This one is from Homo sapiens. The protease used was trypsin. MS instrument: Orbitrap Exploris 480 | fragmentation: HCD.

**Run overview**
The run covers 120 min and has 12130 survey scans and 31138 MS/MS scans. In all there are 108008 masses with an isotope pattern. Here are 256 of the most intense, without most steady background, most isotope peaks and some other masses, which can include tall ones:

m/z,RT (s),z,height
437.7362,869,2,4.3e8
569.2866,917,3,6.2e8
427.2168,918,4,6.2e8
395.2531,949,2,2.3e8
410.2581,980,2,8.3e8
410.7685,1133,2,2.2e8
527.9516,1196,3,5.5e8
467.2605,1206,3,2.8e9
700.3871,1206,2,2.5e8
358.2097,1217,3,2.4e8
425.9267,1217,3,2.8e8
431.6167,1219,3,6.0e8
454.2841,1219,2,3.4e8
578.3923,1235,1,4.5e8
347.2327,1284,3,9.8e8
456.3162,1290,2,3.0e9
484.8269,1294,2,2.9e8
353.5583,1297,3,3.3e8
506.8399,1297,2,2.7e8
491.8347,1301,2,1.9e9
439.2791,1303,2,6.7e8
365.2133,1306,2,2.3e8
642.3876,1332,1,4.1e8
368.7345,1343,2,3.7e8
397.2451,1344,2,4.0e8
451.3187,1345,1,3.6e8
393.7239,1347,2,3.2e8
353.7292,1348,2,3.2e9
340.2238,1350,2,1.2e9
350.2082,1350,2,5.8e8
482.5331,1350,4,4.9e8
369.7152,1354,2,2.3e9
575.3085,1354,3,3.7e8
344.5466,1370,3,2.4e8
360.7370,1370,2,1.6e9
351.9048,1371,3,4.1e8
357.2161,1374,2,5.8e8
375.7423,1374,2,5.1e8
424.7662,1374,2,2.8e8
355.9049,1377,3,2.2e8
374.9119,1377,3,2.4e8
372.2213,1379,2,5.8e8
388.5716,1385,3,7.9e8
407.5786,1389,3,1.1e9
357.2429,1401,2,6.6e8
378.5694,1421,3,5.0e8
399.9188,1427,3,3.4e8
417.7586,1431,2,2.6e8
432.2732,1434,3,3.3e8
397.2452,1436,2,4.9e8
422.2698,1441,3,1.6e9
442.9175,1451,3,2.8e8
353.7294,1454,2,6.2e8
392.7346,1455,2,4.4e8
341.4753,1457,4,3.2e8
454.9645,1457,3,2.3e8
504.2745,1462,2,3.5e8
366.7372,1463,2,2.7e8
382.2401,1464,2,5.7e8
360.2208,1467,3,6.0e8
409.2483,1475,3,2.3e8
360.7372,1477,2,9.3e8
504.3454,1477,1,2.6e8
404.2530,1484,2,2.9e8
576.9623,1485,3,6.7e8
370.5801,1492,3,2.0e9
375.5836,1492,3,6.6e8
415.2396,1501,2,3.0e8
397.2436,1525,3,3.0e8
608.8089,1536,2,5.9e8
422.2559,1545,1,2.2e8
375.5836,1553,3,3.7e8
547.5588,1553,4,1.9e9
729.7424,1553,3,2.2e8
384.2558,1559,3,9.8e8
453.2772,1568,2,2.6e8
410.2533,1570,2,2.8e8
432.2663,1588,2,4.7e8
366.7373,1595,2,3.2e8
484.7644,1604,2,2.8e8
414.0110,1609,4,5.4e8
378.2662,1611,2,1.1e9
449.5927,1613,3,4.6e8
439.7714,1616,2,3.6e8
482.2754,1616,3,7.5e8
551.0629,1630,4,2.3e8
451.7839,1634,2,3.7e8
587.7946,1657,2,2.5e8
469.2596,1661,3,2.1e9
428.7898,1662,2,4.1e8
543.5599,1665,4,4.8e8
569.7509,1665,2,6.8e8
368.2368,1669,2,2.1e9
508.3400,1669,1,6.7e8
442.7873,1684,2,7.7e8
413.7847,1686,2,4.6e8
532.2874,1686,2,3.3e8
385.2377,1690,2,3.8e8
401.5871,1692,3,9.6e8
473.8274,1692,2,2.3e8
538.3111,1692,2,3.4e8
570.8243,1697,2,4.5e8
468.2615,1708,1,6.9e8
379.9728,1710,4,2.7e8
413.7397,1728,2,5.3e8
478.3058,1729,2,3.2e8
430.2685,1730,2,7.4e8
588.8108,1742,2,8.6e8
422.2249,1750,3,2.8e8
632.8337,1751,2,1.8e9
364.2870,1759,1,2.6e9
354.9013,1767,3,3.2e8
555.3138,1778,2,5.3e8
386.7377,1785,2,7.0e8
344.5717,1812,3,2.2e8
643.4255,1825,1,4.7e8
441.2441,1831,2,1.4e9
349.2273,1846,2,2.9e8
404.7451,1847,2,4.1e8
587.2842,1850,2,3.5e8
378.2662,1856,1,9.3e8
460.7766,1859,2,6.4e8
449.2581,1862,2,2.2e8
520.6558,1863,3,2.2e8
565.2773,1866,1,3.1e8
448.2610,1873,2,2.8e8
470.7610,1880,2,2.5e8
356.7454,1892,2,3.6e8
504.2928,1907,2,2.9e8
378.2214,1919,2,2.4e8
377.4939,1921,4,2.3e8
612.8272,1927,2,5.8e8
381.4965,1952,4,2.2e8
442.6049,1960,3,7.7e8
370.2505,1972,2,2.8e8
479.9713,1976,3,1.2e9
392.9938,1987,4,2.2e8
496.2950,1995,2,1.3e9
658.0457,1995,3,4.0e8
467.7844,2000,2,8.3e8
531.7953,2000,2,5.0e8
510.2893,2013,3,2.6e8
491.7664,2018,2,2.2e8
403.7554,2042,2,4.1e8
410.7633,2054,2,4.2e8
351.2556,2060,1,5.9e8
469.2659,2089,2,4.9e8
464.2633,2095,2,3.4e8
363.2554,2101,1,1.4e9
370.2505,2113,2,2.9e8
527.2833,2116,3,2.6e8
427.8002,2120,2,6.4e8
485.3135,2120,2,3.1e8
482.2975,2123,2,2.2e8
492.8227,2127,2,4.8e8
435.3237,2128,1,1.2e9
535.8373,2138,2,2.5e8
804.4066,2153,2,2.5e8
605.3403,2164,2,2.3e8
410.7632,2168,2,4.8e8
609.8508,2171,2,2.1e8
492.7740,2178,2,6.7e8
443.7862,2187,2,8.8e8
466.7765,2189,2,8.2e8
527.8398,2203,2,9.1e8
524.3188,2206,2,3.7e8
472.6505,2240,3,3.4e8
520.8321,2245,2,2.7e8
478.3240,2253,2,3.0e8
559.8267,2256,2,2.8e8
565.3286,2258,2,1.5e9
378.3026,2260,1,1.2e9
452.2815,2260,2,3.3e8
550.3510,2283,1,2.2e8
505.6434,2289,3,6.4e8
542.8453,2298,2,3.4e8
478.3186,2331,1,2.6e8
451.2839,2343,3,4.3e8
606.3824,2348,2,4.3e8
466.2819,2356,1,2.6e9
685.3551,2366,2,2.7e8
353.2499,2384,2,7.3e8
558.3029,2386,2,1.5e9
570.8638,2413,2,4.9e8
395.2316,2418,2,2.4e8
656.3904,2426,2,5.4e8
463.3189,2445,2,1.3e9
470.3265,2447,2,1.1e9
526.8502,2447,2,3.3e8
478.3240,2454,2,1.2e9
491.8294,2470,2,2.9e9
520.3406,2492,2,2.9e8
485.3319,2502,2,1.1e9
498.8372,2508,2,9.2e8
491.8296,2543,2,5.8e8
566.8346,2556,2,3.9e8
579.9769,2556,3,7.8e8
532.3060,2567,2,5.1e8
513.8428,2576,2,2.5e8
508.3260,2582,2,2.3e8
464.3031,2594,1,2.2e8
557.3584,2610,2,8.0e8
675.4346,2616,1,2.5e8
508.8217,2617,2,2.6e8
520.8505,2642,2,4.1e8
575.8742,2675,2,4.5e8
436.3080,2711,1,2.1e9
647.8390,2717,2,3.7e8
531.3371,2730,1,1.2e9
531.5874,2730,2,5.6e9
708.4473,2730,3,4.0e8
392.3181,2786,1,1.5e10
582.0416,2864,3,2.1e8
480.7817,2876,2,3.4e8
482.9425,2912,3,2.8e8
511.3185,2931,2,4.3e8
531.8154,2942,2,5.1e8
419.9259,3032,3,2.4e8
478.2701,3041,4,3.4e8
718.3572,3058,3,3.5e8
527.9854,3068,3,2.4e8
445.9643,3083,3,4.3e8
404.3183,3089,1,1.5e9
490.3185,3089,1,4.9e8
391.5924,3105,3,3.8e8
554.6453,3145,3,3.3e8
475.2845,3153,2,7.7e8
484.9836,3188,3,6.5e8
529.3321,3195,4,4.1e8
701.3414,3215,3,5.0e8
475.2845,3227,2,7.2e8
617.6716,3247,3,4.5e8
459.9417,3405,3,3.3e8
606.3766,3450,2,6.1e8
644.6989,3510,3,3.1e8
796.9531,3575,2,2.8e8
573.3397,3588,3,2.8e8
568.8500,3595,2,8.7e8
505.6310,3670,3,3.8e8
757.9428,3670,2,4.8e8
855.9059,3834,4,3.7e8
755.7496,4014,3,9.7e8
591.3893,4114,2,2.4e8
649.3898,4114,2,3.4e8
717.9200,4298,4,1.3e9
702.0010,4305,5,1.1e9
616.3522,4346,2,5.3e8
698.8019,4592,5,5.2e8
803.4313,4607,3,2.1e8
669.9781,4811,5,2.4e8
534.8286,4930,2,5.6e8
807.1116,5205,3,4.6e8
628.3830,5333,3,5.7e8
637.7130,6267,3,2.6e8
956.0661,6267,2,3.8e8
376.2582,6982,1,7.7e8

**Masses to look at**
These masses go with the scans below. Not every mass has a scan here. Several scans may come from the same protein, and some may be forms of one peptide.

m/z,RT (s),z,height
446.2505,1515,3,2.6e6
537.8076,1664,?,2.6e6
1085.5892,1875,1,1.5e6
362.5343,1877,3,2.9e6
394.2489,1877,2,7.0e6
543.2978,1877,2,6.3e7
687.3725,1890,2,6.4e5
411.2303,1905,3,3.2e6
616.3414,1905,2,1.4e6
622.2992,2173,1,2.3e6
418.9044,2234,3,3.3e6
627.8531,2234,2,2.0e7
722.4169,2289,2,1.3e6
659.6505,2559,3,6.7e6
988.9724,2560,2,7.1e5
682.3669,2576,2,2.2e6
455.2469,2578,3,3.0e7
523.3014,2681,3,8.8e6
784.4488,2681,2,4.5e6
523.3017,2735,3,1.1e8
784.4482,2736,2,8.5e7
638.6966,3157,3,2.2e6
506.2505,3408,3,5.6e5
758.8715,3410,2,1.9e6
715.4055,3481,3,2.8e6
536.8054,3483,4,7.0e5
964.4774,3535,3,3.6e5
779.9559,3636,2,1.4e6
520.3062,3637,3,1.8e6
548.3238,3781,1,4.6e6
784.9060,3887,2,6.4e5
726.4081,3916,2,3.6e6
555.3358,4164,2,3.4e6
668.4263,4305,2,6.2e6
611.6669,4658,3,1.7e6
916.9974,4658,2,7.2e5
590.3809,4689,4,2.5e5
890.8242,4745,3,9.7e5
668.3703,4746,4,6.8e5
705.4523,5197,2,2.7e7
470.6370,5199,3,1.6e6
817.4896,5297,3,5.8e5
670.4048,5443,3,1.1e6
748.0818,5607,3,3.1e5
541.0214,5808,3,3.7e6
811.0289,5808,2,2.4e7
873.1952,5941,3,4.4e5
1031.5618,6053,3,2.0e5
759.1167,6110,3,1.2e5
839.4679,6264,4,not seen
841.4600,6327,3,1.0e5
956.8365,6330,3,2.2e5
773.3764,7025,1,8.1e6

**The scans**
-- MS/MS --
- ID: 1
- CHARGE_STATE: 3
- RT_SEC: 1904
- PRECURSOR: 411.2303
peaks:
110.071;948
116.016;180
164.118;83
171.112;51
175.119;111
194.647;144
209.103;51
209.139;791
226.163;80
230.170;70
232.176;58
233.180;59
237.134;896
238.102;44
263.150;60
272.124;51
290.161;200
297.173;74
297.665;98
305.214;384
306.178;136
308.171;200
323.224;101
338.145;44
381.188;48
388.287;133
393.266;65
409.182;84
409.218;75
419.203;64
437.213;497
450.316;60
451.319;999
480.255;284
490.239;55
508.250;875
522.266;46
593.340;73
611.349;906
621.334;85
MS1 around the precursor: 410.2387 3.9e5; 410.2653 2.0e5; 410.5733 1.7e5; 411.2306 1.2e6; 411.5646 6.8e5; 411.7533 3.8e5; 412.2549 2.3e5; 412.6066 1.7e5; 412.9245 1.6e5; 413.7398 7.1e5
Peptide candidates:
  HVAEAIC(+57.02)K(+304.21)	very strong, 99%
Protein: Apolipoprotein B-100 (APOB, P04114)
Fragment matches: y_1+ (451.319), y_1++ (226.163), y_2+ (611.349), y_2++ (306.178), b_2+ (237.134), b_3+ (308.171), b_4+ (437.213), b_5+ (508.250), b_6+ (621.334), y_2-H2O+ (593.340), y_2-NH3++ (297.665), b_3-H2O+ (290.161), b_4-H2O+ (419.203), b_5-H2O+ (490.239), a_2+ (209.139), a_4+ (409.218), a_5+ (480.255), VA internal (171.112), AEA internal (272.124), H immonium (110.071), intact tag (305.214)

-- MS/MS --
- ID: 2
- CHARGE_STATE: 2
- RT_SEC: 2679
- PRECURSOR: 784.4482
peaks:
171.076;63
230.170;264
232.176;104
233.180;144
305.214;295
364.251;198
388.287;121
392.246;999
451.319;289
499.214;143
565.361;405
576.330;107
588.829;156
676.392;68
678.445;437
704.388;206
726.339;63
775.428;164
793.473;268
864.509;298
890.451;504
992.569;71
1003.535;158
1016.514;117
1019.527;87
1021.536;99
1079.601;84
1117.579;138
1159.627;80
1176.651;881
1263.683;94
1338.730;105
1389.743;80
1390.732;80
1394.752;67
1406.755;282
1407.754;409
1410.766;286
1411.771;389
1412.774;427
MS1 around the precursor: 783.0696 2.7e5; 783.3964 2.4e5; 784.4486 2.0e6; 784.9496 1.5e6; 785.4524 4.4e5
Peptide candidates:
  (+304.21)-SPSQADINK(+304.21)	very strong, 99%
Protein: Apolipoprotein B-100 (APOB, P04114)
Fragment matches: y_1+ (451.319), y_2+ (565.361), y_3+ (678.445), y_4+ (793.473), y_5+ (864.509), y_6+ (992.569), y_7+ (1079.601), y_8+ (1176.651), y_8++ (588.829), b_1+ (392.246), b_3+ (576.330), b_4+ (704.388), b_5+ (775.428), b_6+ (890.451), b_7+ (1003.535), b_8+ (1117.579), y_8-NH3+ (1159.627), a_1+ (364.251), a_4+ (676.392), PSQAD internal (499.214), intact tag (305.214)

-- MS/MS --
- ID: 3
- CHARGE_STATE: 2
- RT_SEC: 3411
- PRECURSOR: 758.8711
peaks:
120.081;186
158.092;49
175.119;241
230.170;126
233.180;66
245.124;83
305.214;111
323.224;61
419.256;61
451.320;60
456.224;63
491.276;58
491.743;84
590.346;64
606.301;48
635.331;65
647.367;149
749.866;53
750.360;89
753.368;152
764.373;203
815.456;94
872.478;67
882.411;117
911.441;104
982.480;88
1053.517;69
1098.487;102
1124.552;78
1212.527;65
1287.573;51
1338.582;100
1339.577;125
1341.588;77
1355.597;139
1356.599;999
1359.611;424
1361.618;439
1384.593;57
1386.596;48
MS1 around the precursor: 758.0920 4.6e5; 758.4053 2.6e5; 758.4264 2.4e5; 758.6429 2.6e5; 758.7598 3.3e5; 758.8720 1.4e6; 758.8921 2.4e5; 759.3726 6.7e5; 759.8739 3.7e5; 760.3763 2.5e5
Peptide candidates:
  (+304.21)-NSEEFAAAMSR	very strong, 99%
Protein: Apolipoprotein B-100 (APOB, P04114)
Fragment matches: y_1+ (175.119), y_6+ (606.301), y_7+ (753.368), y_8+ (882.411), y_10+ (1098.487), b_1+ (419.256), b_3+ (635.331), b_4+ (764.373), b_5+ (911.441), b_6+ (982.480), b_7+ (1053.517), b_8+ (1124.552), y_1-NH3+ (158.092), y_2-NH3+ (245.124), precursor-H2O++ (749.866), precursor-NH3++ (750.360), F immonium (120.081), intact tag (305.214)

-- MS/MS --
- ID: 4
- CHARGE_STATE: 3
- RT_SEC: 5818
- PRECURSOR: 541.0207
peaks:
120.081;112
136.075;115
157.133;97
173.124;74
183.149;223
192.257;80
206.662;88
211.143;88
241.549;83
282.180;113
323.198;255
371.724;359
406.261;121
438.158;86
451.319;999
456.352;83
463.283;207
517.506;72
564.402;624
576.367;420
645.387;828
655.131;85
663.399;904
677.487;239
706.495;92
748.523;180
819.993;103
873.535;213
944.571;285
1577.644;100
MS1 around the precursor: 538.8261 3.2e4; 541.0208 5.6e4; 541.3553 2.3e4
Peptide candidates:
  (+304.21)-TGISPLALIK(+304.21)	very strong, 99%
Protein: Apolipoprotein B-100 (APOB, P04114)
Fragment matches: y_1+ (451.319), y_2+ (564.402), y_3+ (677.487), y_4+ (748.523), b_1+ (406.261), b_2+ (463.283), b_3+ (576.367), b_4+ (663.399), b_6+ (873.535), b_7+ (944.571), b_4-H2O+ (645.387), PL-CO internal (183.149), PL internal (211.143), PLA internal (282.180)

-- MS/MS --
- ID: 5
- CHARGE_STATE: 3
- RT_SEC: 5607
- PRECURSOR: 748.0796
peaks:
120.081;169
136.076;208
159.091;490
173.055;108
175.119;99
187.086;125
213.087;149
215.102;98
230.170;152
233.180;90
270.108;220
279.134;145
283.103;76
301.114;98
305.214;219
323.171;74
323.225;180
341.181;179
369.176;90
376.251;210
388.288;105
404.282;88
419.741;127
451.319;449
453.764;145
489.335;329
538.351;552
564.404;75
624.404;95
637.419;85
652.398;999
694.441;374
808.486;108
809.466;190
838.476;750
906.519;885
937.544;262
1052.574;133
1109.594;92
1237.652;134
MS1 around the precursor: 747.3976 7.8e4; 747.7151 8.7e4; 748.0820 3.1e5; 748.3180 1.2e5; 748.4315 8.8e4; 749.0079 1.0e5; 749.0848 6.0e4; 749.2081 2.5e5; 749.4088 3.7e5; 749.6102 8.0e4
Peptide candidates:
  (+304.21)-ALYWVN(+0.98)GQVPDGVSK(+304.21)	very strong, 99%
Protein: Apolipoprotein B-100 (APOB, P04114)
Fragment matches: y_1+ (451.319), y_2+ (538.351), y_3+ (637.419), y_4+ (694.441), y_5+ (809.466), y_6+ (906.519), y_6++ (453.764), b_1+ (376.251), b_2+ (489.335), b_3+ (652.398), b_4+ (838.476), b_5+ (937.544), b_6+ (1052.574), b_7+ (1109.594), b_8+ (1237.652), a_3+ (624.404), N(+0.98)G internal (173.055), PD internal (213.087), VN(+0.98) internal (215.102), PDG internal (270.108), N(+0.98)GQ internal (301.114), VPDG internal (369.176), Y immonium (136.076), W immonium (159.091), intact tag (305.214)

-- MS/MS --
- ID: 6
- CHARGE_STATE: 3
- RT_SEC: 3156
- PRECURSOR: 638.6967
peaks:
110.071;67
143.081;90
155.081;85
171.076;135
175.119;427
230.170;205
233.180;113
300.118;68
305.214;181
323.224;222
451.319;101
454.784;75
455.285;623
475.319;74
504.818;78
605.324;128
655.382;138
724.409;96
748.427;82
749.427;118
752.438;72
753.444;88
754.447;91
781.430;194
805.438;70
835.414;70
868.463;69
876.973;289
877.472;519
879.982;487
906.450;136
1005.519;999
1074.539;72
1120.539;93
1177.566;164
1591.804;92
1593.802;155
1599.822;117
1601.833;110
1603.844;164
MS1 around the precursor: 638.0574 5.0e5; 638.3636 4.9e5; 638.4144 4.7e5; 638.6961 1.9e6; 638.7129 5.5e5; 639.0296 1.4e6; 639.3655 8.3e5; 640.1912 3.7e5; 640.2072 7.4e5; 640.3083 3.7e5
Peptide candidates:
  (+304.21)-K(+304.21)GN(+0.98)VATEISTER	very strong, 99%
Protein: Apolipoprotein B-100 (APOB, P04114)
Fragment matches: y_1+ (175.119), y_5+ (605.324), y_7+ (835.414), y_8+ (906.450), y_9+ (1005.519), y_10+ (1120.539), y_11+ (1177.566), b_3++ (455.285), b_4++ (504.818), b_7++ (655.382), intact tag (305.214)

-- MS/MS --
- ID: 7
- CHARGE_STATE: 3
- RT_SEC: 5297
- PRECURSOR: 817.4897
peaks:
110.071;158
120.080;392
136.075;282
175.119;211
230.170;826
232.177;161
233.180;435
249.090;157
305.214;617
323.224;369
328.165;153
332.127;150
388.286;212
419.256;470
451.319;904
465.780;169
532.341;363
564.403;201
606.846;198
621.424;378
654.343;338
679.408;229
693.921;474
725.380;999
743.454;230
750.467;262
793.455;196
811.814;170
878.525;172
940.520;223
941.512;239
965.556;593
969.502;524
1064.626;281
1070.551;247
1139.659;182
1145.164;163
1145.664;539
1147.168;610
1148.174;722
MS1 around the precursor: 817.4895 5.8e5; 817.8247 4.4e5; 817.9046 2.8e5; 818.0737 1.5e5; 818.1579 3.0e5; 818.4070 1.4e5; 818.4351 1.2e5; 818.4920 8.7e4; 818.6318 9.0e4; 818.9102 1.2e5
Peptide candidates: no confident match

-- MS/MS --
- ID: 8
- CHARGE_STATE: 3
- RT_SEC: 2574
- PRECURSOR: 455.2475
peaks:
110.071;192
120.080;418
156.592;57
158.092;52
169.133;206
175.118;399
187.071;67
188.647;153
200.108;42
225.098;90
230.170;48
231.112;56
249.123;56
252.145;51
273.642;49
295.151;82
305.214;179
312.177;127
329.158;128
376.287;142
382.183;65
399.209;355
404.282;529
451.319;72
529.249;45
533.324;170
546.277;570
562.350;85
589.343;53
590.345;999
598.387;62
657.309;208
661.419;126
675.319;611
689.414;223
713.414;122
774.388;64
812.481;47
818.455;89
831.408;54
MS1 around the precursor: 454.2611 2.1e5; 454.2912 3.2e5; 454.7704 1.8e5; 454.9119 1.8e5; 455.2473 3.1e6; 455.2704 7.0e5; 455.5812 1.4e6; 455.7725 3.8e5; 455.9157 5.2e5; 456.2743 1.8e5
Peptide candidates:
  (+304.21)-VQ(+0.98)GVEFSHR	very strong, 99%
Protein: Apolipoprotein B-100 (APOB, P04114)
Fragment matches: y_1+ (175.118), y_2+ (312.177), y_2++ (156.592), y_3+ (399.209), y_3++ (200.108), y_4+ (546.277), y_4++ (273.642), y_5+ (675.319), y_6+ (774.388), y_7+ (831.408), b_1+ (404.282), b_2+ (533.324), b_3+ (590.345), b_4+ (689.414), b_5+ (818.455), y_1-NH3+ (158.092), y_2-NH3+ (295.151), y_3-NH3+ (382.183), y_4-NH3+ (529.249), y_5-H2O+ (657.309), y_5-H2O++ (329.158), a_1+ (376.287), a_3+ (562.350), a_4+ (661.419), Q(+0.98)G internal (187.071), SH internal (225.098), H immonium (110.071), F immonium (120.080), intact tag (305.214)

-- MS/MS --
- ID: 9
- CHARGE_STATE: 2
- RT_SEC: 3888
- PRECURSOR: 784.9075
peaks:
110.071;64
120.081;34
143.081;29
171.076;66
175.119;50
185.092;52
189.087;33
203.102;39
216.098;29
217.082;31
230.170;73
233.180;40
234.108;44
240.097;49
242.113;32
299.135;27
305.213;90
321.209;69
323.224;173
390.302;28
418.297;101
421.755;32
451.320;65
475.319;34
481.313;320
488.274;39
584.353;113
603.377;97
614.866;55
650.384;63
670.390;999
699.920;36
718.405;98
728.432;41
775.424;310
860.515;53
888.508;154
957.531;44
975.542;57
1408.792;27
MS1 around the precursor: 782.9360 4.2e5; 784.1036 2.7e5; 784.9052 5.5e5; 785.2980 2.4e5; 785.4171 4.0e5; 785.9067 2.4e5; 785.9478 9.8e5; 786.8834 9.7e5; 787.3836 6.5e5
Peptide candidates:
  (+304.21)-IGQDGISTSATTN	very strong, 99%
Protein: Apolipoprotein B-100 (APOB, P04114)
Fragment matches: y_2+ (234.108), b_1+ (418.297), b_2+ (475.319), b_3+ (603.377), b_4+ (718.405), b_5+ (775.424), b_6+ (888.508), b_7+ (975.542), y_2-H2O+ (216.098), y_2-NH3+ (217.082), b_7-H2O+ (957.531), a_1+ (390.302), a_6+ (860.515), intact tag (305.213)

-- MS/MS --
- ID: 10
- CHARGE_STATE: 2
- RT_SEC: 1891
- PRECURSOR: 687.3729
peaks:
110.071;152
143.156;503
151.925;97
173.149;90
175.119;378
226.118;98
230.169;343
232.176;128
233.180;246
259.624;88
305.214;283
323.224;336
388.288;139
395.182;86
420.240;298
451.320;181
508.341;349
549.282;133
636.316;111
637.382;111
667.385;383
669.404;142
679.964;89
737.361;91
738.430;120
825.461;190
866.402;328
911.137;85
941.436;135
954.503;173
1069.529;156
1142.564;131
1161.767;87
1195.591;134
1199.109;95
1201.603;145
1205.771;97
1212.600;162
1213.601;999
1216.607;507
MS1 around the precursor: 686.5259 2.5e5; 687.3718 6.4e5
Peptide candidates:
  (+304.21)-DESTEGK(+304.21)	very strong, 99%
Protein: Apolipoprotein B-100 (APOB, P04114)
Fragment matches: y_1+ (451.320), y_2+ (508.341), y_3+ (637.382), y_4+ (738.430), y_5+ (825.461), y_6+ (954.503), b_1+ (420.240), b_2+ (549.282), b_3+ (636.316), b_4+ (737.361), b_5+ (866.402), intact tag (305.214)

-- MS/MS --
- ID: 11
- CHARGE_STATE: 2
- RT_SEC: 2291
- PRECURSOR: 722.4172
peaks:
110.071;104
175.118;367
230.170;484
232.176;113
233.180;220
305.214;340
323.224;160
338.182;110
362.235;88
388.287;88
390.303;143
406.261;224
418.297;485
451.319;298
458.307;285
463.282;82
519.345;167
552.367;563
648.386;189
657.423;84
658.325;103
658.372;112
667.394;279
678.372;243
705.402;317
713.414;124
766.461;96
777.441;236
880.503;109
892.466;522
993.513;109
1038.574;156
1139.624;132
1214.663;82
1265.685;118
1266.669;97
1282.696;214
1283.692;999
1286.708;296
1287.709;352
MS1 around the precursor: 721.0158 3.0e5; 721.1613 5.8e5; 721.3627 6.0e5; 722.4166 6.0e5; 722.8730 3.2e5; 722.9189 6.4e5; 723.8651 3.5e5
Peptide candidates:
  (+304.21)-TGTNVDTK(+304.21)	very strong, 99%
Protein: Apolipoprotein B-100 (APOB, P04114)
Fragment matches: y_1+ (451.319), y_2+ (552.367), y_3+ (667.394), y_4+ (766.461), y_5+ (880.503), y_7+ (1038.574), b_1+ (406.261), b_2+ (463.282), b_4+ (678.372), b_5+ (777.441), b_6+ (892.466), b_7+ (993.513), precursor-H2O++ (713.414), intact tag (305.214)

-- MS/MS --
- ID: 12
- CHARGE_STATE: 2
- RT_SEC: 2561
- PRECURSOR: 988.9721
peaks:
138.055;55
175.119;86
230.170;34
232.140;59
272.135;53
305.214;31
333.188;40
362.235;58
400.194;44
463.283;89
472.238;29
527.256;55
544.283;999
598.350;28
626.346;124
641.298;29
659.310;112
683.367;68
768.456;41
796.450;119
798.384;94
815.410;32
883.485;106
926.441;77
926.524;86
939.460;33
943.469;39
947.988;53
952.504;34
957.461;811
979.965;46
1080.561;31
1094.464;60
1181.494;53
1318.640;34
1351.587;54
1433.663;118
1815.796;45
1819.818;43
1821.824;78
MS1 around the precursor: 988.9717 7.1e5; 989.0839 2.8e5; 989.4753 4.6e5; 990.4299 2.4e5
Peptide candidates:
  (+304.21)-GTYGLSC(+47.98)QRDPNTGR	strong, 90%
Protein: Apolipoprotein B-100 (APOB, P04114)
Fragment matches: y_1+ (175.119), y_2+ (232.140), y_3+ (333.188), y_5+ (544.283), y_6+ (659.310), y_7+ (815.410), y_8+ (943.469), y_8++ (472.238), y_9+ (1094.464), y_10+ (1181.494), b_1+ (362.235), b_2+ (463.283), b_3+ (626.346), b_4+ (683.367), b_5+ (796.450), b_6+ (883.485), b_9+ (1318.640), b_10+ (1433.663), y_5-NH3+ (527.256), y_6-H2O+ (641.298), y_7-NH3+ (798.384), y_8-NH3+ (926.441), a_3+ (598.350), a_5+ (768.456), precursor-H2O++ (979.965), RD internal (272.135), QRD internal (400.194), intact tag (305.214)

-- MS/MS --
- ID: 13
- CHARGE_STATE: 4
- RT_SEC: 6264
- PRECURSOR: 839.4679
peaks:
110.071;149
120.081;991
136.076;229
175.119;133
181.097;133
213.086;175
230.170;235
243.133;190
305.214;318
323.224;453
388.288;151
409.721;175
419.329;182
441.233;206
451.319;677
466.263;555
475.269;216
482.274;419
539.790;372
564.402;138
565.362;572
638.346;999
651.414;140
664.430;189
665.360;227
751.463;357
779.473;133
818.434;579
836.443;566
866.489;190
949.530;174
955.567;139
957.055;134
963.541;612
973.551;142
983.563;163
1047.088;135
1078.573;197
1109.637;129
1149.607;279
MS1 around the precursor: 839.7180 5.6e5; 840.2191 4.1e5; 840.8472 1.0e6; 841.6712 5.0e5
Peptide candidates: unidentified

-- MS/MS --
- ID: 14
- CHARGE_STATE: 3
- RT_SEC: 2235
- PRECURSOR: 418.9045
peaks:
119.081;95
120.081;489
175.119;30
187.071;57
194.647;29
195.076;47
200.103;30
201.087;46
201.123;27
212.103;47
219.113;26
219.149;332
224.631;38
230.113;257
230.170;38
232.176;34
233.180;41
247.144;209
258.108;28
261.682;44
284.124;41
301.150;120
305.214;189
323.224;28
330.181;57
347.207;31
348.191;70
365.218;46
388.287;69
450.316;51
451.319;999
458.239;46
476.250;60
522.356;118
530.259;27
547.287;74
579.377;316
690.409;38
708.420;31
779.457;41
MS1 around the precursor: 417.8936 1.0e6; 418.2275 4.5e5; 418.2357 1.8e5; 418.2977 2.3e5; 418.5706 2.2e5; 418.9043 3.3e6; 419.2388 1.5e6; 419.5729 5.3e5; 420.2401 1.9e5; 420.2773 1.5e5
Peptide candidates:
  FVTQAEGAK(+304.21)	very strong, 99%
Protein: Apolipoprotein B-100 (APOB, P04114)
Fragment matches: y_1+ (451.319), y_2+ (522.356), y_2++ (261.682), y_3+ (579.377), y_4+ (708.420), y_5+ (779.457), b_2+ (247.144), b_3+ (348.191), b_4+ (476.250), b_5+ (547.287), y_4-H2O+ (690.409), b_3-H2O+ (330.181), b_4-H2O+ (458.239), b_5-NH3+ (530.259), a_2+ (219.149), EG internal (187.071), QA internal (200.103), AE internal (201.087), VT internal (201.123), TQ-H2O internal (212.103), TQ internal (230.113), AEG internal (258.108), TQA internal (301.150), F immonium (120.081), intact tag (305.214)

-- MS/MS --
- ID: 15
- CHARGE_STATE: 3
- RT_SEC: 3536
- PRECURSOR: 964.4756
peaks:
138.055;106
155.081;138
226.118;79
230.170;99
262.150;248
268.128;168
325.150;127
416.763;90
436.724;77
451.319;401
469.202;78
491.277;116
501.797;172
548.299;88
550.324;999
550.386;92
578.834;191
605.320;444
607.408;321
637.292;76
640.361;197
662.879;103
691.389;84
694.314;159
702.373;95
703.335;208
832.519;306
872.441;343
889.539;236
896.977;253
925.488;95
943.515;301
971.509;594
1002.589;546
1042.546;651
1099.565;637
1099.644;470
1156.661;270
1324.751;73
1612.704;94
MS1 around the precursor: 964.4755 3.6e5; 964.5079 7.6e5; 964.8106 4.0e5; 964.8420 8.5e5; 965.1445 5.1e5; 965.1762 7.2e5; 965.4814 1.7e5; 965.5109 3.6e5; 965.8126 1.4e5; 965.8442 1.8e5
Peptide candidates:
  (+304.21)-K(+304.21)YTYN(+0.98)YEAESSSGVPGTADSR	weak, 55%
Protein: Apolipoprotein B-100 (APOB, P04114), if the peptide is right
Fragment matches: y_2+ (262.150), y_7+ (703.335), y_16+ (1612.704), b_5++ (640.361)

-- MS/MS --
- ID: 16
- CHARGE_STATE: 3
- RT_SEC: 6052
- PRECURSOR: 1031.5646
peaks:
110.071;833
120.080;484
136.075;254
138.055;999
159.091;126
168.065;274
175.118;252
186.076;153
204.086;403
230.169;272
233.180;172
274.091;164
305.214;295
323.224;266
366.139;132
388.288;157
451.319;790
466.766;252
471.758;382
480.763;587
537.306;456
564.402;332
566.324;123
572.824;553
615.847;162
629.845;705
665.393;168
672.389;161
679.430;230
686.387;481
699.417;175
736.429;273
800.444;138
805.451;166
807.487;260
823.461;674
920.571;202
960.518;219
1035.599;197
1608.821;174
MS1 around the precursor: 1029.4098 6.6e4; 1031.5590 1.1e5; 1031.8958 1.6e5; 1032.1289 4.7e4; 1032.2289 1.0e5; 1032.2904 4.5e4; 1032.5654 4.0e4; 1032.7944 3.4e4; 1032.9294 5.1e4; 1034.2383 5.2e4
Peptide candidates:
  (+304.21)-NFVASHIANILN(+0.98)SEELDIQDLK(+304.21)	strong, 95%
Protein: Apolipoprotein B-100 (APOB, P04114)
Fragment matches: y_1+ (451.319), y_2+ (564.402), y_3+ (679.430), y_4+ (807.487), y_5+ (920.571), y_6+ (1035.599), y_11+ (1608.821), b_2+ (566.324), b_3+ (665.393), b_4+ (736.429), b_5+ (823.461), b_6+ (960.518), b_6++ (480.763), b_7++ (537.306), b_8++ (572.824), b_9++ (629.845), b_10++ (686.387), b_12++ (800.444), b_5-H2O+ (805.451), b_6-H2O++ (471.758), H immonium (110.071), F immonium (120.080), intact tag (305.214)

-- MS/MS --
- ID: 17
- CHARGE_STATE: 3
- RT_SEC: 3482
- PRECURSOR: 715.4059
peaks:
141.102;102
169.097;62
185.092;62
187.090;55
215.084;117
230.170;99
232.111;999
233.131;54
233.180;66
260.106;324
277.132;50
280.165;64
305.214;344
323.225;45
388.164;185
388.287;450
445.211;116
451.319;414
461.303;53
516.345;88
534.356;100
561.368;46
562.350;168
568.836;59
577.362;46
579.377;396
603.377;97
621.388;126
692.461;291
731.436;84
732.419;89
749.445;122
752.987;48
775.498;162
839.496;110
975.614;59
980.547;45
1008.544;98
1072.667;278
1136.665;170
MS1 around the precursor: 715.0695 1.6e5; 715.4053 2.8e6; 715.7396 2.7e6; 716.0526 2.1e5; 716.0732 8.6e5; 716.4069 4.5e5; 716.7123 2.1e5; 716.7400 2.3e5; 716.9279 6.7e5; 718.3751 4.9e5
Peptide candidates:
  C(+57.02)VQSTK(+304.21)PSLM(+15.99)IQK(+304.21)	strong, 95%
Protein: Apolipoprotein B-100 (APOB, P04114)
Fragment matches: y_1+ (451.319), y_2+ (579.377), y_3+ (692.461), y_4+ (839.496), y_7+ (1136.665), y_7++ (568.836), b_2+ (260.106), b_3+ (388.164), b_6+ (1008.544), y_2-H2O+ (561.368), y_2-NH3+ (562.350), y_4-CH4SO+ (775.498), y_6-CH4SO+ (975.614), y_7-CH4SO+ (1072.667), a_2+ (232.111), a_6+ (980.547), PS internal (185.092), PSLM(+15.99) internal (445.211), TK(+304.21)-H2O internal (516.345), TK(+304.21) internal (534.356), STK(+304.21)-H2O internal (603.377), STK(+304.21) internal (621.388), QSTK(+304.21) internal (749.445), intact tag (305.214)

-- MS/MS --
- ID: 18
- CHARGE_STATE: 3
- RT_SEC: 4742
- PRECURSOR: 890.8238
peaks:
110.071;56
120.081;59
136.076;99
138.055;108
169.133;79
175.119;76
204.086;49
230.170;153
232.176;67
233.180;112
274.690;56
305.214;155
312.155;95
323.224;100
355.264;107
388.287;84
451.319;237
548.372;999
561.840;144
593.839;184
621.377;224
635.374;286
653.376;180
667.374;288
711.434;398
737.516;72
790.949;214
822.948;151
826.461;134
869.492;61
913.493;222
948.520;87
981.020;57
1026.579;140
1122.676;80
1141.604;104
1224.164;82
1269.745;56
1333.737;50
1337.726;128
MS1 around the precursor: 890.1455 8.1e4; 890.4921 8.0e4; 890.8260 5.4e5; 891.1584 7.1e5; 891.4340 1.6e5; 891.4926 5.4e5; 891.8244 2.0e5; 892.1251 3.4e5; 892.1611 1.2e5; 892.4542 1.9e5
Peptide candidates:
  (+304.21)-K(+304.21)M(+15.99)TSNFPVDLSDYPK(+304.21)	very strong, 99%
Protein: Apolipoprotein B-100 (APOB, P04114)
Fragment matches: y_1+ (451.319), y_2+ (548.372), y_2++ (274.690), y_3+ (711.434), y_4+ (826.461), y_5+ (913.493), y_6+ (1026.579), y_7+ (1141.604), y_9+ (1337.726), b_1+ (737.516), b_5++ (593.839), b_6+ (1333.737), b_6++ (667.374), b_9++ (822.948), b_5-CH4SO+ (1122.676), b_6-CH4SO+ (1269.745), precursor-CH4SO+++ (869.492), PVD internal (312.155), F immonium (120.081), Y immonium (136.076), intact tag (305.214)

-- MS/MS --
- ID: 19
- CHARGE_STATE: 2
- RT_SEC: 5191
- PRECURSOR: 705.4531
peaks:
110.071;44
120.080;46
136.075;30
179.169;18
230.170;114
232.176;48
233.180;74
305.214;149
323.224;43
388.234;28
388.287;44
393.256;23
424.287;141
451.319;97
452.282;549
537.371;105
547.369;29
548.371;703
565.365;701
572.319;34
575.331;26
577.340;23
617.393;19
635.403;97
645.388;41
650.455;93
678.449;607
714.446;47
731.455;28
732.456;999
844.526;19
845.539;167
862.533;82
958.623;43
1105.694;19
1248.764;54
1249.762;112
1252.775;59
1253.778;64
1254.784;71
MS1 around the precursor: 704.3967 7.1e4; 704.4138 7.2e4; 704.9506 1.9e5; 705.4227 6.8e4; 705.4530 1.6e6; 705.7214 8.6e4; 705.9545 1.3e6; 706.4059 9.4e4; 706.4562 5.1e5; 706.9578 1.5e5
Peptide candidates:
  (+304.21)-FIIPSPK(+304.21)	very strong, 99%
Protein: Apolipoprotein B-100 (APOB, P04114)
Fragment matches: y_1+ (451.319), y_2+ (548.371), y_3+ (635.403), y_4+ (732.456), y_5+ (845.539), y_6+ (958.623), b_1+ (452.282), b_2+ (565.365), b_3+ (678.449), b_5+ (862.533), y_3-H2O+ (617.393), y_4-H2O+ (714.446), b_5-H2O+ (844.526), a_1+ (424.287), a_2+ (537.371), a_3+ (650.455), F immonium (120.080), intact tag (305.214)

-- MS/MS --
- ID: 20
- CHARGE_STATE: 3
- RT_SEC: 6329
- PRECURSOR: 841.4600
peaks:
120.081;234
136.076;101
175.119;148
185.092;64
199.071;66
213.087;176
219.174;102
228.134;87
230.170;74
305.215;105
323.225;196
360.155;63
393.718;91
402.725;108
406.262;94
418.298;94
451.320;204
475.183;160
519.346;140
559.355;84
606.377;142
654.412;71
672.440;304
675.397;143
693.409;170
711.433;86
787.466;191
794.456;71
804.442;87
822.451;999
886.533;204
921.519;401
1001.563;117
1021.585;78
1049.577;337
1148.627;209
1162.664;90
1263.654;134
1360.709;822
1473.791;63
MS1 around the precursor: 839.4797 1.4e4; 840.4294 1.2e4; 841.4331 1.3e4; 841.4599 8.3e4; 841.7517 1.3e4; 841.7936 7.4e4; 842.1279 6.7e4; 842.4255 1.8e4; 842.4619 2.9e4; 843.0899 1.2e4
Peptide candidates:
  (+304.21)-TLSSEVQIPDFDVDLGTILR	very strong, 99%
Protein: Apolipoprotein B-100 (APOB, P04114)
Fragment matches: y_1+ (175.119), y_5+ (559.355), y_6+ (672.440), y_7+ (787.466), y_8+ (886.533), y_9+ (1001.563), y_10+ (1148.627), y_11+ (1263.654), y_12+ (1360.709), y_13+ (1473.791), b_1+ (406.262), b_2+ (519.346), b_3+ (606.377), b_4+ (693.409), b_5+ (822.451), b_6+ (921.519), b_7+ (1049.577), b_8+ (1162.664), b_4-H2O+ (675.397), b_5-H2O+ (804.442), a_5+ (794.456), a_7+ (1021.585), PD-CO internal (185.092), PD internal (213.087), VQ internal (228.134), PDF internal (360.155), PDFD internal (475.183), F immonium (120.081), intact tag (305.215)

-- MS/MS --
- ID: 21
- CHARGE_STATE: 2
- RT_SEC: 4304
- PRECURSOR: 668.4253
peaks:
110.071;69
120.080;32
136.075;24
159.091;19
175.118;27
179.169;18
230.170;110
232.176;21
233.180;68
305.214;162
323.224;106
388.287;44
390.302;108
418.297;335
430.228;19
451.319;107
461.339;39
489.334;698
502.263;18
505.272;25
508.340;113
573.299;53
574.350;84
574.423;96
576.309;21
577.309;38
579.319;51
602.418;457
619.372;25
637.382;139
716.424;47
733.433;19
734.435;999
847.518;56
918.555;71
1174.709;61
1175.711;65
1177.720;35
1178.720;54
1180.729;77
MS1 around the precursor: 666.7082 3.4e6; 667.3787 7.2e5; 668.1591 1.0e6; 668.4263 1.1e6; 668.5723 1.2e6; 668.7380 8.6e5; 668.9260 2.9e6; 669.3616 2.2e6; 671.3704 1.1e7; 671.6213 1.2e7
Peptide candidates:
  (+304.21)-LAIPEGK(+304.21)	very strong, 99%
Protein: Apolipoprotein B-100 (APOB, P04114)
Fragment matches: y_1+ (451.319), y_2+ (508.340), y_3+ (637.382), y_4+ (734.435), y_5+ (847.518), y_6+ (918.555), b_1+ (418.297), b_2+ (489.334), b_3+ (602.418), y_3-H2O+ (619.372), y_4-H2O+ (716.424), a_1+ (390.302), a_2+ (461.339), a_3+ (574.423), intact tag (305.214)

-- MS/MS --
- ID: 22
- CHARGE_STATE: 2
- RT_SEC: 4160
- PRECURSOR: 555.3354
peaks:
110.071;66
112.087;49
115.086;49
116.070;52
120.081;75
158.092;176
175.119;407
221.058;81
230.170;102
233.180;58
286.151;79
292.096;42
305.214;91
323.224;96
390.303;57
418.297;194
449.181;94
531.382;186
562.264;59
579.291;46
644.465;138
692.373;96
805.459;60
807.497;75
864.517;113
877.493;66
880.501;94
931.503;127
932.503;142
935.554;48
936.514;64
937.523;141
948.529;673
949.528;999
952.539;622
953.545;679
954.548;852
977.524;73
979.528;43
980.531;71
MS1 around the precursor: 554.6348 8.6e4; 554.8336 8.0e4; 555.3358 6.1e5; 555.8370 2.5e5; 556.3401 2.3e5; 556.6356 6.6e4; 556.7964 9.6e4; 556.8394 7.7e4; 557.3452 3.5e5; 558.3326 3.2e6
Peptide candidates:
  (+304.21)-LLLM(+31.99)GAR	strong, 90%
Protein: Apolipoprotein B-100 (APOB, P04114)
Fragment matches: y_1+ (175.119), y_5+ (579.291), y_6+ (692.373), b_1+ (418.297), b_2+ (531.382), b_3+ (644.465), b_4+ (807.497), b_5+ (864.517), b_6+ (935.554), y_1-NH3+ (158.092), y_3-NH3+ (286.151), y_4-NH3+ (449.181), y_5-NH3+ (562.264), a_1+ (390.303), M(+31.99)GA internal (292.096), R-NH3 immonium (112.087), intact tag (305.214)

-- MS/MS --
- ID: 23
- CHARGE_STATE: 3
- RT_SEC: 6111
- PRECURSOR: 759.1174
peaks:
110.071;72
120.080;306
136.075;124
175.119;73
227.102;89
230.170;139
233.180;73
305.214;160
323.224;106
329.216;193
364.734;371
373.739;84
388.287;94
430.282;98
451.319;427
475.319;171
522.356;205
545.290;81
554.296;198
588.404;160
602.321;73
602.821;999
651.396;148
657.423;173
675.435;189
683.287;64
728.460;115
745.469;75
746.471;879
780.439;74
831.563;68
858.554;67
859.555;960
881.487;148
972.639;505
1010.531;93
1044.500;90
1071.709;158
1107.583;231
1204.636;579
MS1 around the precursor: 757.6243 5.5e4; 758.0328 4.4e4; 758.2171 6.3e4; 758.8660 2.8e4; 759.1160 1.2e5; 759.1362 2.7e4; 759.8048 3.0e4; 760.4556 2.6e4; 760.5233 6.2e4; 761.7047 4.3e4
Peptide candidates:
  (+304.21)-GIISALLVPPETEEAK(+304.21)	very strong, 99%
Protein: Apolipoprotein B-100 (APOB, P04114)
Fragment matches: y_1+ (451.319), y_2+ (522.356), y_3+ (651.396), y_4+ (780.439), y_5+ (881.487), y_6+ (1010.531), y_7+ (1107.583), y_7++ (554.296), y_8+ (1204.636), y_8++ (602.821), b_2+ (475.319), b_3+ (588.404), b_4+ (675.435), b_5+ (746.471), b_6+ (859.555), b_7+ (972.639), b_8+ (1071.709), y_7-H2O++ (545.290), b_4-H2O+ (657.423), b_5-H2O+ (728.460), a_6+ (831.563), PE internal (227.102), PPETEE internal (683.287), intact tag (305.214)

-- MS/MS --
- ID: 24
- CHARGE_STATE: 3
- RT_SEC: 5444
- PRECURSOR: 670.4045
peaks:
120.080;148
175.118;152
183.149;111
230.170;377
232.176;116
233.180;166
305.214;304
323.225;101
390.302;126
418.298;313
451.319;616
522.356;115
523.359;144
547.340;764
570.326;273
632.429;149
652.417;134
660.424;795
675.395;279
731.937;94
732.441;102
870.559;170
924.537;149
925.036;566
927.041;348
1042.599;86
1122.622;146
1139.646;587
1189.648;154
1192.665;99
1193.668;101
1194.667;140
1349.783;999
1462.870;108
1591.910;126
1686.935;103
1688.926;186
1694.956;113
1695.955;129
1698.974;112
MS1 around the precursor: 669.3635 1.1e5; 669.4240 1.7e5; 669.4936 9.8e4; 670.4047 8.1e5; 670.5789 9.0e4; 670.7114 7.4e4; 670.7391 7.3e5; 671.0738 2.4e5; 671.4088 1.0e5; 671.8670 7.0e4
Peptide candidates:
  (+304.21)-IEIPLPFGGK(+304.21)SSR	very strong, 99%
Protein: Apolipoprotein B-100 (APOB, P04114)
Fragment matches: y_1+ (175.118), y_7+ (1042.599), y_8+ (1139.646), y_8++ (570.326), y_10+ (1349.783), y_10++ (675.395), y_11+ (1462.870), y_11++ (731.937), y_12+ (1591.910), b_1+ (418.298), b_2+ (547.340), b_3+ (660.424), b_5+ (870.559), y_8-NH3+ (1122.622), a_1+ (390.302), a_3+ (632.429), F immonium (120.080), intact tag (305.214), y_11++ M+1 (732.441)

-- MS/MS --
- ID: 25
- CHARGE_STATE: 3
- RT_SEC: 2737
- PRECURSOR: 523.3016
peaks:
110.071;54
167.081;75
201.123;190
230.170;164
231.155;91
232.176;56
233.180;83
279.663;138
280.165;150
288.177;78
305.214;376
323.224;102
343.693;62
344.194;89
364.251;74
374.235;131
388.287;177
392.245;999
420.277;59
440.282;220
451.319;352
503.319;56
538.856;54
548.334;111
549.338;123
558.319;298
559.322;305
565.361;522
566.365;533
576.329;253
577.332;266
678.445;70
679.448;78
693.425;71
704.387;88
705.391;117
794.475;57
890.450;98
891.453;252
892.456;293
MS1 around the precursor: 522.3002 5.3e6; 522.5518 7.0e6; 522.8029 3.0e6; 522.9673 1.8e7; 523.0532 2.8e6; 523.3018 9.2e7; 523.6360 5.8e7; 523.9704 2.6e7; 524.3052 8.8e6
Same neutral mass as scan 2, at another charge. Recurring here: scan 2's b_1+, b_3+, b_4+, b_6+, y_1+, y_2+ and y_3+.
Peptide candidates:
  (+304.21)-SPSQADINK(+304.21)	very strong, 99%
Protein: Apolipoprotein B-100 (APOB, P04114)
Fragment matches: y_1+ (451.319), y_2+ (565.361), y_3+ (678.445), b_1+ (392.245), b_3+ (576.329), b_4+ (704.387), b_6+ (890.450), b_3-H2O+ (558.319), a_1+ (364.251), a_3+ (548.334), intact tag (305.214)

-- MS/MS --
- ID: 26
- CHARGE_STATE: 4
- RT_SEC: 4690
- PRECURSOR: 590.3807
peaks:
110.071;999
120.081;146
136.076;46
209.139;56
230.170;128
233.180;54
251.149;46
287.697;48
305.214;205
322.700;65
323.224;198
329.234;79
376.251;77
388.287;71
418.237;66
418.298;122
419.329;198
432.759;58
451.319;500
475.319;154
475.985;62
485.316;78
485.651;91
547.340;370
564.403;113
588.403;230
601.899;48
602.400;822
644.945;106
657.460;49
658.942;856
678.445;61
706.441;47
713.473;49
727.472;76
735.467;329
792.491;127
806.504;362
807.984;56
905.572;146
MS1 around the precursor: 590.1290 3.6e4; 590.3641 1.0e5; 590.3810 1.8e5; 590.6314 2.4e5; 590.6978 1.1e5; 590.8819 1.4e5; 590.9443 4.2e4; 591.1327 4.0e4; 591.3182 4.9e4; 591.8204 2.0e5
Peptide candidates: not identified

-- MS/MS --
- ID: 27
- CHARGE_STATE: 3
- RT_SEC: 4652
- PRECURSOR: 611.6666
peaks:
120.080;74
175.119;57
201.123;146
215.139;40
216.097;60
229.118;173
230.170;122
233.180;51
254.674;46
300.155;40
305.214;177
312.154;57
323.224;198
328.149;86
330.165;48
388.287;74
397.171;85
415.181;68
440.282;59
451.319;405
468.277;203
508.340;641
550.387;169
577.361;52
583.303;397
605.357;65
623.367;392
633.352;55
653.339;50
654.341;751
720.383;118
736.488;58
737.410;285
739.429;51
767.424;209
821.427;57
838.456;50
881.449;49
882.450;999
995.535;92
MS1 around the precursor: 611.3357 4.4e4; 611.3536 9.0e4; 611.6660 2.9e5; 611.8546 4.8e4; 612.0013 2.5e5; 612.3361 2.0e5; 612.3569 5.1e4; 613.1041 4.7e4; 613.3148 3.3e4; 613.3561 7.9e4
Peptide candidates:
  (+304.21)-YN(+0.98)ALDLTNN(+0.98)GK(+304.21)	very strong, 99%
Protein: Apolipoprotein B-100 (APOB, P04114)
Fragment matches: y_1+ (451.319), y_2+ (508.340), y_2++ (254.674), y_3+ (623.367), y_4+ (737.410), y_5+ (838.456), b_1+ (468.277), b_2+ (583.303), b_3+ (654.341), b_4+ (767.424), b_5+ (882.450), b_6+ (995.535), y_3-H2O+ (605.357), y_4-NH3+ (720.383), y_5-NH3+ (821.427), a_1+ (440.282), a_4+ (739.429), LD-CO internal (201.123), LT internal (215.139), TN internal (216.097), LD internal (229.118), N(+0.98)AL internal (300.155), DLT-H2O internal (312.154), DLT internal (330.165), N(+0.98)ALD internal (415.181), intact tag (305.214)

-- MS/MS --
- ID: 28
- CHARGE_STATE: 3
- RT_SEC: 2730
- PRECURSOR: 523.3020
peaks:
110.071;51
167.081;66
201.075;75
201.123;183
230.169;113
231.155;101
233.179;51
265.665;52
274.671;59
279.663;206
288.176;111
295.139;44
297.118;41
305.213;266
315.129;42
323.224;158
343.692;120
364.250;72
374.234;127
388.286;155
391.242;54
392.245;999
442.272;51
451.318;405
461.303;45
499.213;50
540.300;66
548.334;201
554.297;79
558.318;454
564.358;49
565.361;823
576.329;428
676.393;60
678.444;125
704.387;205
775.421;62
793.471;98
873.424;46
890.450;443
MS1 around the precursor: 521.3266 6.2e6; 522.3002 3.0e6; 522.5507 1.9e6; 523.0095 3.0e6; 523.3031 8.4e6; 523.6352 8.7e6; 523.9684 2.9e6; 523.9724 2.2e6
Same precursor as scan 25 and at about the same time. Recurring here: scan 25's b_1+, b_3+, b_4+, b_6+, y_1+, y_2+ and y_3+.
Peptide candidates:
  (+304.21)-SPSQADINK(+304.21)	very strong, 99%
Protein: Apolipoprotein B-100 (APOB, P04114)
Fragment matches: y_1+ (451.318), y_2+ (565.361), y_3+ (678.444), y_4+ (793.471), y_7++ (540.300), b_1+ (392.245), b_3+ (576.329), b_4+ (704.387), b_5+ (775.421), b_6+ (890.450), y_2-NH3++ (274.671), b_3-H2O+ (558.318), b_6-NH3+ (873.424), a_1+ (364.250), a_2+ (461.303), a_3+ (548.334), a_4+ (676.393), QAD internal (315.129), PSQAD internal (499.213), intact tag (305.213)

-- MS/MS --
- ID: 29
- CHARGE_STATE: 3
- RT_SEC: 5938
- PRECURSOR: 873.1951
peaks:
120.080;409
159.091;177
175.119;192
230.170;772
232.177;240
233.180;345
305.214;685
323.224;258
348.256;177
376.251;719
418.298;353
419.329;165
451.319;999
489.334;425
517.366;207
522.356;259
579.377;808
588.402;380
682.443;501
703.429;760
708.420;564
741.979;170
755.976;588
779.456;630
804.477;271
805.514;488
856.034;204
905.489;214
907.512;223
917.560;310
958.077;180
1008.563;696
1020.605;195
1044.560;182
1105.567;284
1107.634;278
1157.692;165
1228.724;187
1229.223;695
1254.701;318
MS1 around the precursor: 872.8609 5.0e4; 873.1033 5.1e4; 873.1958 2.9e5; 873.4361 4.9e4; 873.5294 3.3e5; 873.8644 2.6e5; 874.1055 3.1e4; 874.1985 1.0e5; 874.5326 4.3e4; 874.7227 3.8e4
Peptide candidates: no peptide assigned

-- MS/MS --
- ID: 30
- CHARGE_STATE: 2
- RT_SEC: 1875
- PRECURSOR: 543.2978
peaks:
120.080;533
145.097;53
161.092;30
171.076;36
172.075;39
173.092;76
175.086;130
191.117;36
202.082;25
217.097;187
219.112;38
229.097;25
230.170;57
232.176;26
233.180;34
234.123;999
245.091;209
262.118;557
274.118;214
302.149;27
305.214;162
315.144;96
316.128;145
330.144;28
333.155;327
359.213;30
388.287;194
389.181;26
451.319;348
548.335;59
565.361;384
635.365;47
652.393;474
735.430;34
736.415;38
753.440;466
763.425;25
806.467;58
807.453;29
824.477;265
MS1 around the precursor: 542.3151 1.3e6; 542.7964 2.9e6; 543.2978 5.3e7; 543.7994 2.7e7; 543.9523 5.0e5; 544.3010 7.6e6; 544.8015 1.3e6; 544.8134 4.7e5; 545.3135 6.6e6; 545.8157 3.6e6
Peptide candidates:
  NFATSNK(+304.21)	very strong, 99%
Protein: Apolipoprotein B-100 (APOB, P04114)
Fragment matches: y_1+ (451.319), y_2+ (565.361), y_3+ (652.393), y_4+ (753.440), y_5+ (824.477), b_2+ (262.118), b_3+ (333.155), y_2-NH3+ (548.335), y_3-NH3+ (635.365), y_4-H2O+ (735.430), y_4-NH3+ (736.415), y_5-H2O+ (806.467), y_5-NH3+ (807.453), b_2-NH3+ (245.091), b_3-H2O+ (315.144), b_3-NH3+ (316.128), a_2+ (234.123), AT-CO internal (145.097), AT internal (173.092), FA-CO internal (191.117), SN internal (202.082), FA internal (219.112), F immonium (120.080), intact tag (305.214)

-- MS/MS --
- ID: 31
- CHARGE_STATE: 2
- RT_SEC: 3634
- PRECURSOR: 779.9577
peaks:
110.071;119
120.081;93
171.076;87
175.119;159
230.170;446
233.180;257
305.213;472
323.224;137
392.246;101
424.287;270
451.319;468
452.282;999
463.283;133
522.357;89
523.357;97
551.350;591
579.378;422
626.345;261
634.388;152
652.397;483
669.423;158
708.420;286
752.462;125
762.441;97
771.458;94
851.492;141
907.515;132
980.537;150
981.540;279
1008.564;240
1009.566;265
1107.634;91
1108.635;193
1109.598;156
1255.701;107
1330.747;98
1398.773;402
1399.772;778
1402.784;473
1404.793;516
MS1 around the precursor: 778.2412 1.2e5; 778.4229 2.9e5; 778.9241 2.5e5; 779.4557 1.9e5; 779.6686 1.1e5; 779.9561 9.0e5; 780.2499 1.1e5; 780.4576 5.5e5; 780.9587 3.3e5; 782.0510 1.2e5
Compared with scan 14, the neutral mass is about 304.21 Da heavier. Shared peaks include scan 14's y_1+, y_2+, y_3+ and y_4+. Shifted by that mass: scan 14's b_2+ to 551.350, b_3+ to 652.397, b_5+ to 851.492.
Peptide candidates:
  (+304.21)-FVTQAEGAK(+304.21)	very strong, 99%
Protein: Apolipoprotein B-100 (APOB, P04114)
Fragment matches: y_1+ (451.319), y_2+ (522.357), y_3+ (579.378), y_4+ (708.420), y_6+ (907.515), y_7+ (1008.564), y_8+ (1107.634), b_1+ (452.282), b_2+ (551.350), b_3+ (652.397), b_5+ (851.492), b_6+ (980.537), b_3-H2O+ (634.388), b_4-H2O+ (762.441), a_1+ (424.287), a_2+ (523.357), F immonium (120.081), intact tag (305.213), y_7+ M+1 (1009.566)

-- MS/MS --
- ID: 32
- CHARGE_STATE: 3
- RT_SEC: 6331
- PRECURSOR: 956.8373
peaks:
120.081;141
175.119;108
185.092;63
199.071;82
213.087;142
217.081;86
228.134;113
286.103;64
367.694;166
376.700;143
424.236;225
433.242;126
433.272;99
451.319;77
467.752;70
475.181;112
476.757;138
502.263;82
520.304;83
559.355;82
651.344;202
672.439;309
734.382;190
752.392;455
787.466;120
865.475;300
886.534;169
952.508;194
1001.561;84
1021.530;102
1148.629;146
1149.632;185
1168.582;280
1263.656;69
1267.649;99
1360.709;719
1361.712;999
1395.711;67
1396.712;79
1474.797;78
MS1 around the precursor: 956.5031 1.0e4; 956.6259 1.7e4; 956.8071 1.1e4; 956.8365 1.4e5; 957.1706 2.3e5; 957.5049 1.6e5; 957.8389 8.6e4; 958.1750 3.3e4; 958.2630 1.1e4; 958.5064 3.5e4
Against scan 20, the neutral mass is about 346.13 Da heavier. Shared peaks include scan 20's y_5+, y_6+, y_7+, y_8+, y_9+, y_10+, y_11+ and y_12+. Moved by the same mass: scan 20's b_1+ to 752.392 (b_4+ here), b_2+ to 865.475 (b_5+ here), b_3+ to 952.508 (b_6+ here), b_5+ to 1168.582 (b_8+ here), b_6+ to 1267.649 (b_9+ here).
Peptide candidates:
  (+304.21)-QSMTLSSEVQIPDFDVDLGTILR	very strong, 99%
Protein: Apolipoprotein B-100 (APOB, P04114)
Fragment matches: y_1+ (175.119), y_5+ (559.355), y_6+ (672.439), y_7+ (787.466), y_8+ (886.534), y_9+ (1001.561), y_10+ (1148.629), y_11+ (1263.656), y_12+ (1360.709), b_1+ (433.272), b_2+ (520.304), b_3+ (651.344), b_4+ (752.392), b_5+ (865.475), b_6+ (952.508), b_8+ (1168.582), b_9+ (1267.649), b_10+ (1395.711), b_4-H2O+ (734.382), b_7-H2O+ (1021.530), PD-CO internal (185.092), SE-H2O internal (199.071), PD internal (213.087), SE internal (217.081), VQ internal (228.134), PDFD internal (475.181), F immonium (120.081), y_10+ M+1 (1149.632), y_12+ M+1 (1361.712), b_10+ M+1 (1396.712)

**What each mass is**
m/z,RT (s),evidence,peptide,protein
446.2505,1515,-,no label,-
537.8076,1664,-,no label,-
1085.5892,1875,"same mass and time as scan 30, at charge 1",NFATSNK(+304.21),APOB
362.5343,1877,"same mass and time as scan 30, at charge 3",NFATSNK(+304.21),APOB
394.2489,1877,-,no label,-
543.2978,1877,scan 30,NFATSNK(+304.21),APOB
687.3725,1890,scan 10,(+304.21)-DESTEGK(+304.21),APOB
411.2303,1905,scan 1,HVAEAIC(+57.02)K(+304.21),APOB
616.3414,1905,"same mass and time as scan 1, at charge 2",HVAEAIC(+57.02)K(+304.21),APOB
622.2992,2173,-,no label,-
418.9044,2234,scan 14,FVTQAEGAK(+304.21),APOB
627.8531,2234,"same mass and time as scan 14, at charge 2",FVTQAEGAK(+304.21),APOB
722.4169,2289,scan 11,(+304.21)-TGTNVDTK(+304.21),APOB
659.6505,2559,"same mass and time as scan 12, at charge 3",(+304.21)-GTYGLSC(+47.98)QRDPNTGR,APOB
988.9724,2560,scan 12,(+304.21)-GTYGLSC(+47.98)QRDPNTGR,APOB
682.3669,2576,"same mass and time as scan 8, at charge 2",(+304.21)-VQ(+0.98)GVEFSHR,APOB
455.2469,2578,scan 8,(+304.21)-VQ(+0.98)GVEFSHR,APOB
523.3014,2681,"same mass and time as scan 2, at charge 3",(+304.21)-SPSQADINK(+304.21),APOB
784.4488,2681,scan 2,(+304.21)-SPSQADINK(+304.21),APOB
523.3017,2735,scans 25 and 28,(+304.21)-SPSQADINK(+304.21),APOB
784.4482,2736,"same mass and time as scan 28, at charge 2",(+304.21)-SPSQADINK(+304.21),APOB
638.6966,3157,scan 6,(+304.21)-K(+304.21)GN(+0.98)VATEISTER,APOB
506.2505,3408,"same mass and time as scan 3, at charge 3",(+304.21)-NSEEFAAAMSR,APOB
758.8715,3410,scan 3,(+304.21)-NSEEFAAAMSR,APOB
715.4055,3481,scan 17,C(+57.02)VQSTK(+304.21)PSLM(+15.99)IQK(+304.21),APOB
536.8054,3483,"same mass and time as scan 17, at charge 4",C(+57.02)VQSTK(+304.21)PSLM(+15.99)IQK(+304.21),APOB
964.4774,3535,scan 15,(+304.21)-K(+304.21)YTYN(+0.98)YEAESSSGVPGTADSR (uncertain),"APOB, if the peptide is right"
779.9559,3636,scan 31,(+304.21)-FVTQAEGAK(+304.21),APOB
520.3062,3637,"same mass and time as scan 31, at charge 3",(+304.21)-FVTQAEGAK(+304.21),APOB
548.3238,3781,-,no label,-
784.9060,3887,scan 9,(+304.21)-IGQDGISTSATTN,APOB
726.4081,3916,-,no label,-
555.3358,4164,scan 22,(+304.21)-LLLM(+31.99)GAR,APOB
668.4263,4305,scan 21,(+304.21)-LAIPEGK(+304.21),APOB
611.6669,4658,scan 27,(+304.21)-YN(+0.98)ALDLTNN(+0.98)GK(+304.21),APOB
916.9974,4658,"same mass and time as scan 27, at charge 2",(+304.21)-YN(+0.98)ALDLTNN(+0.98)GK(+304.21),APOB
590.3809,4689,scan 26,no label,-
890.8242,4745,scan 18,(+304.21)-K(+304.21)M(+15.99)TSNFPVDLSDYPK(+304.21),APOB
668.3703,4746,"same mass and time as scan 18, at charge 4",(+304.21)-K(+304.21)M(+15.99)TSNFPVDLSDYPK(+304.21),APOB
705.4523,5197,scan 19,(+304.21)-FIIPSPK(+304.21),APOB
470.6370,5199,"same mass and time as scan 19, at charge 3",(+304.21)-FIIPSPK(+304.21),APOB
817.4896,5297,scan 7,no label,-
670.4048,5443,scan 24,(+304.21)-IEIPLPFGGK(+304.21)SSR,APOB
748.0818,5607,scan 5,(+304.21)-ALYWVN(+0.98)GQVPDGVSK(+304.21),APOB
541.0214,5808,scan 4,(+304.21)-TGISPLALIK(+304.21),APOB
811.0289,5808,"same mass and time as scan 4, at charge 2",(+304.21)-TGISPLALIK(+304.21),APOB
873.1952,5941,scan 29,no label,-
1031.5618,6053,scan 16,(+304.21)-NFVASHIANILN(+0.98)SEELDIQDLK(+304.21),APOB
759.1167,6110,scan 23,(+304.21)-GIISALLVPPETEEAK(+304.21),APOB
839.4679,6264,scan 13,no label,-
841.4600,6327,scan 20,(+304.21)-TLSSEVQIPDFDVDLGTILR,APOB
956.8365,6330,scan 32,(+304.21)-QSMTLSSEVQIPDFDVDLGTILR,APOB
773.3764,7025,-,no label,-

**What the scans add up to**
- Scans 1, 2, 3, 4, 5, 6, 8, 9, 10, 11, 12, 14, 16, 17, 18, 19, 20, 21, 22, 23, 24, 25, 27, 28, 30, 31 and 32: 24 peptides of Apolipoprotein B-100 (APOB, P04114). These scans cover residues 118-128, 133-139, 159-174, 196-207, 220-229, 255-262, 513-525, 568-576, 591-612, 718-732, 798-804, 924-930, 1035-1043, 1056-1078, 1081-1087, 1180-1202, 1296-1308, 1499-1513, 1580-1586, 1647-1659, 1803-1813 and 1859-1867 of its 4563 residues. Scan 15 may belong here too.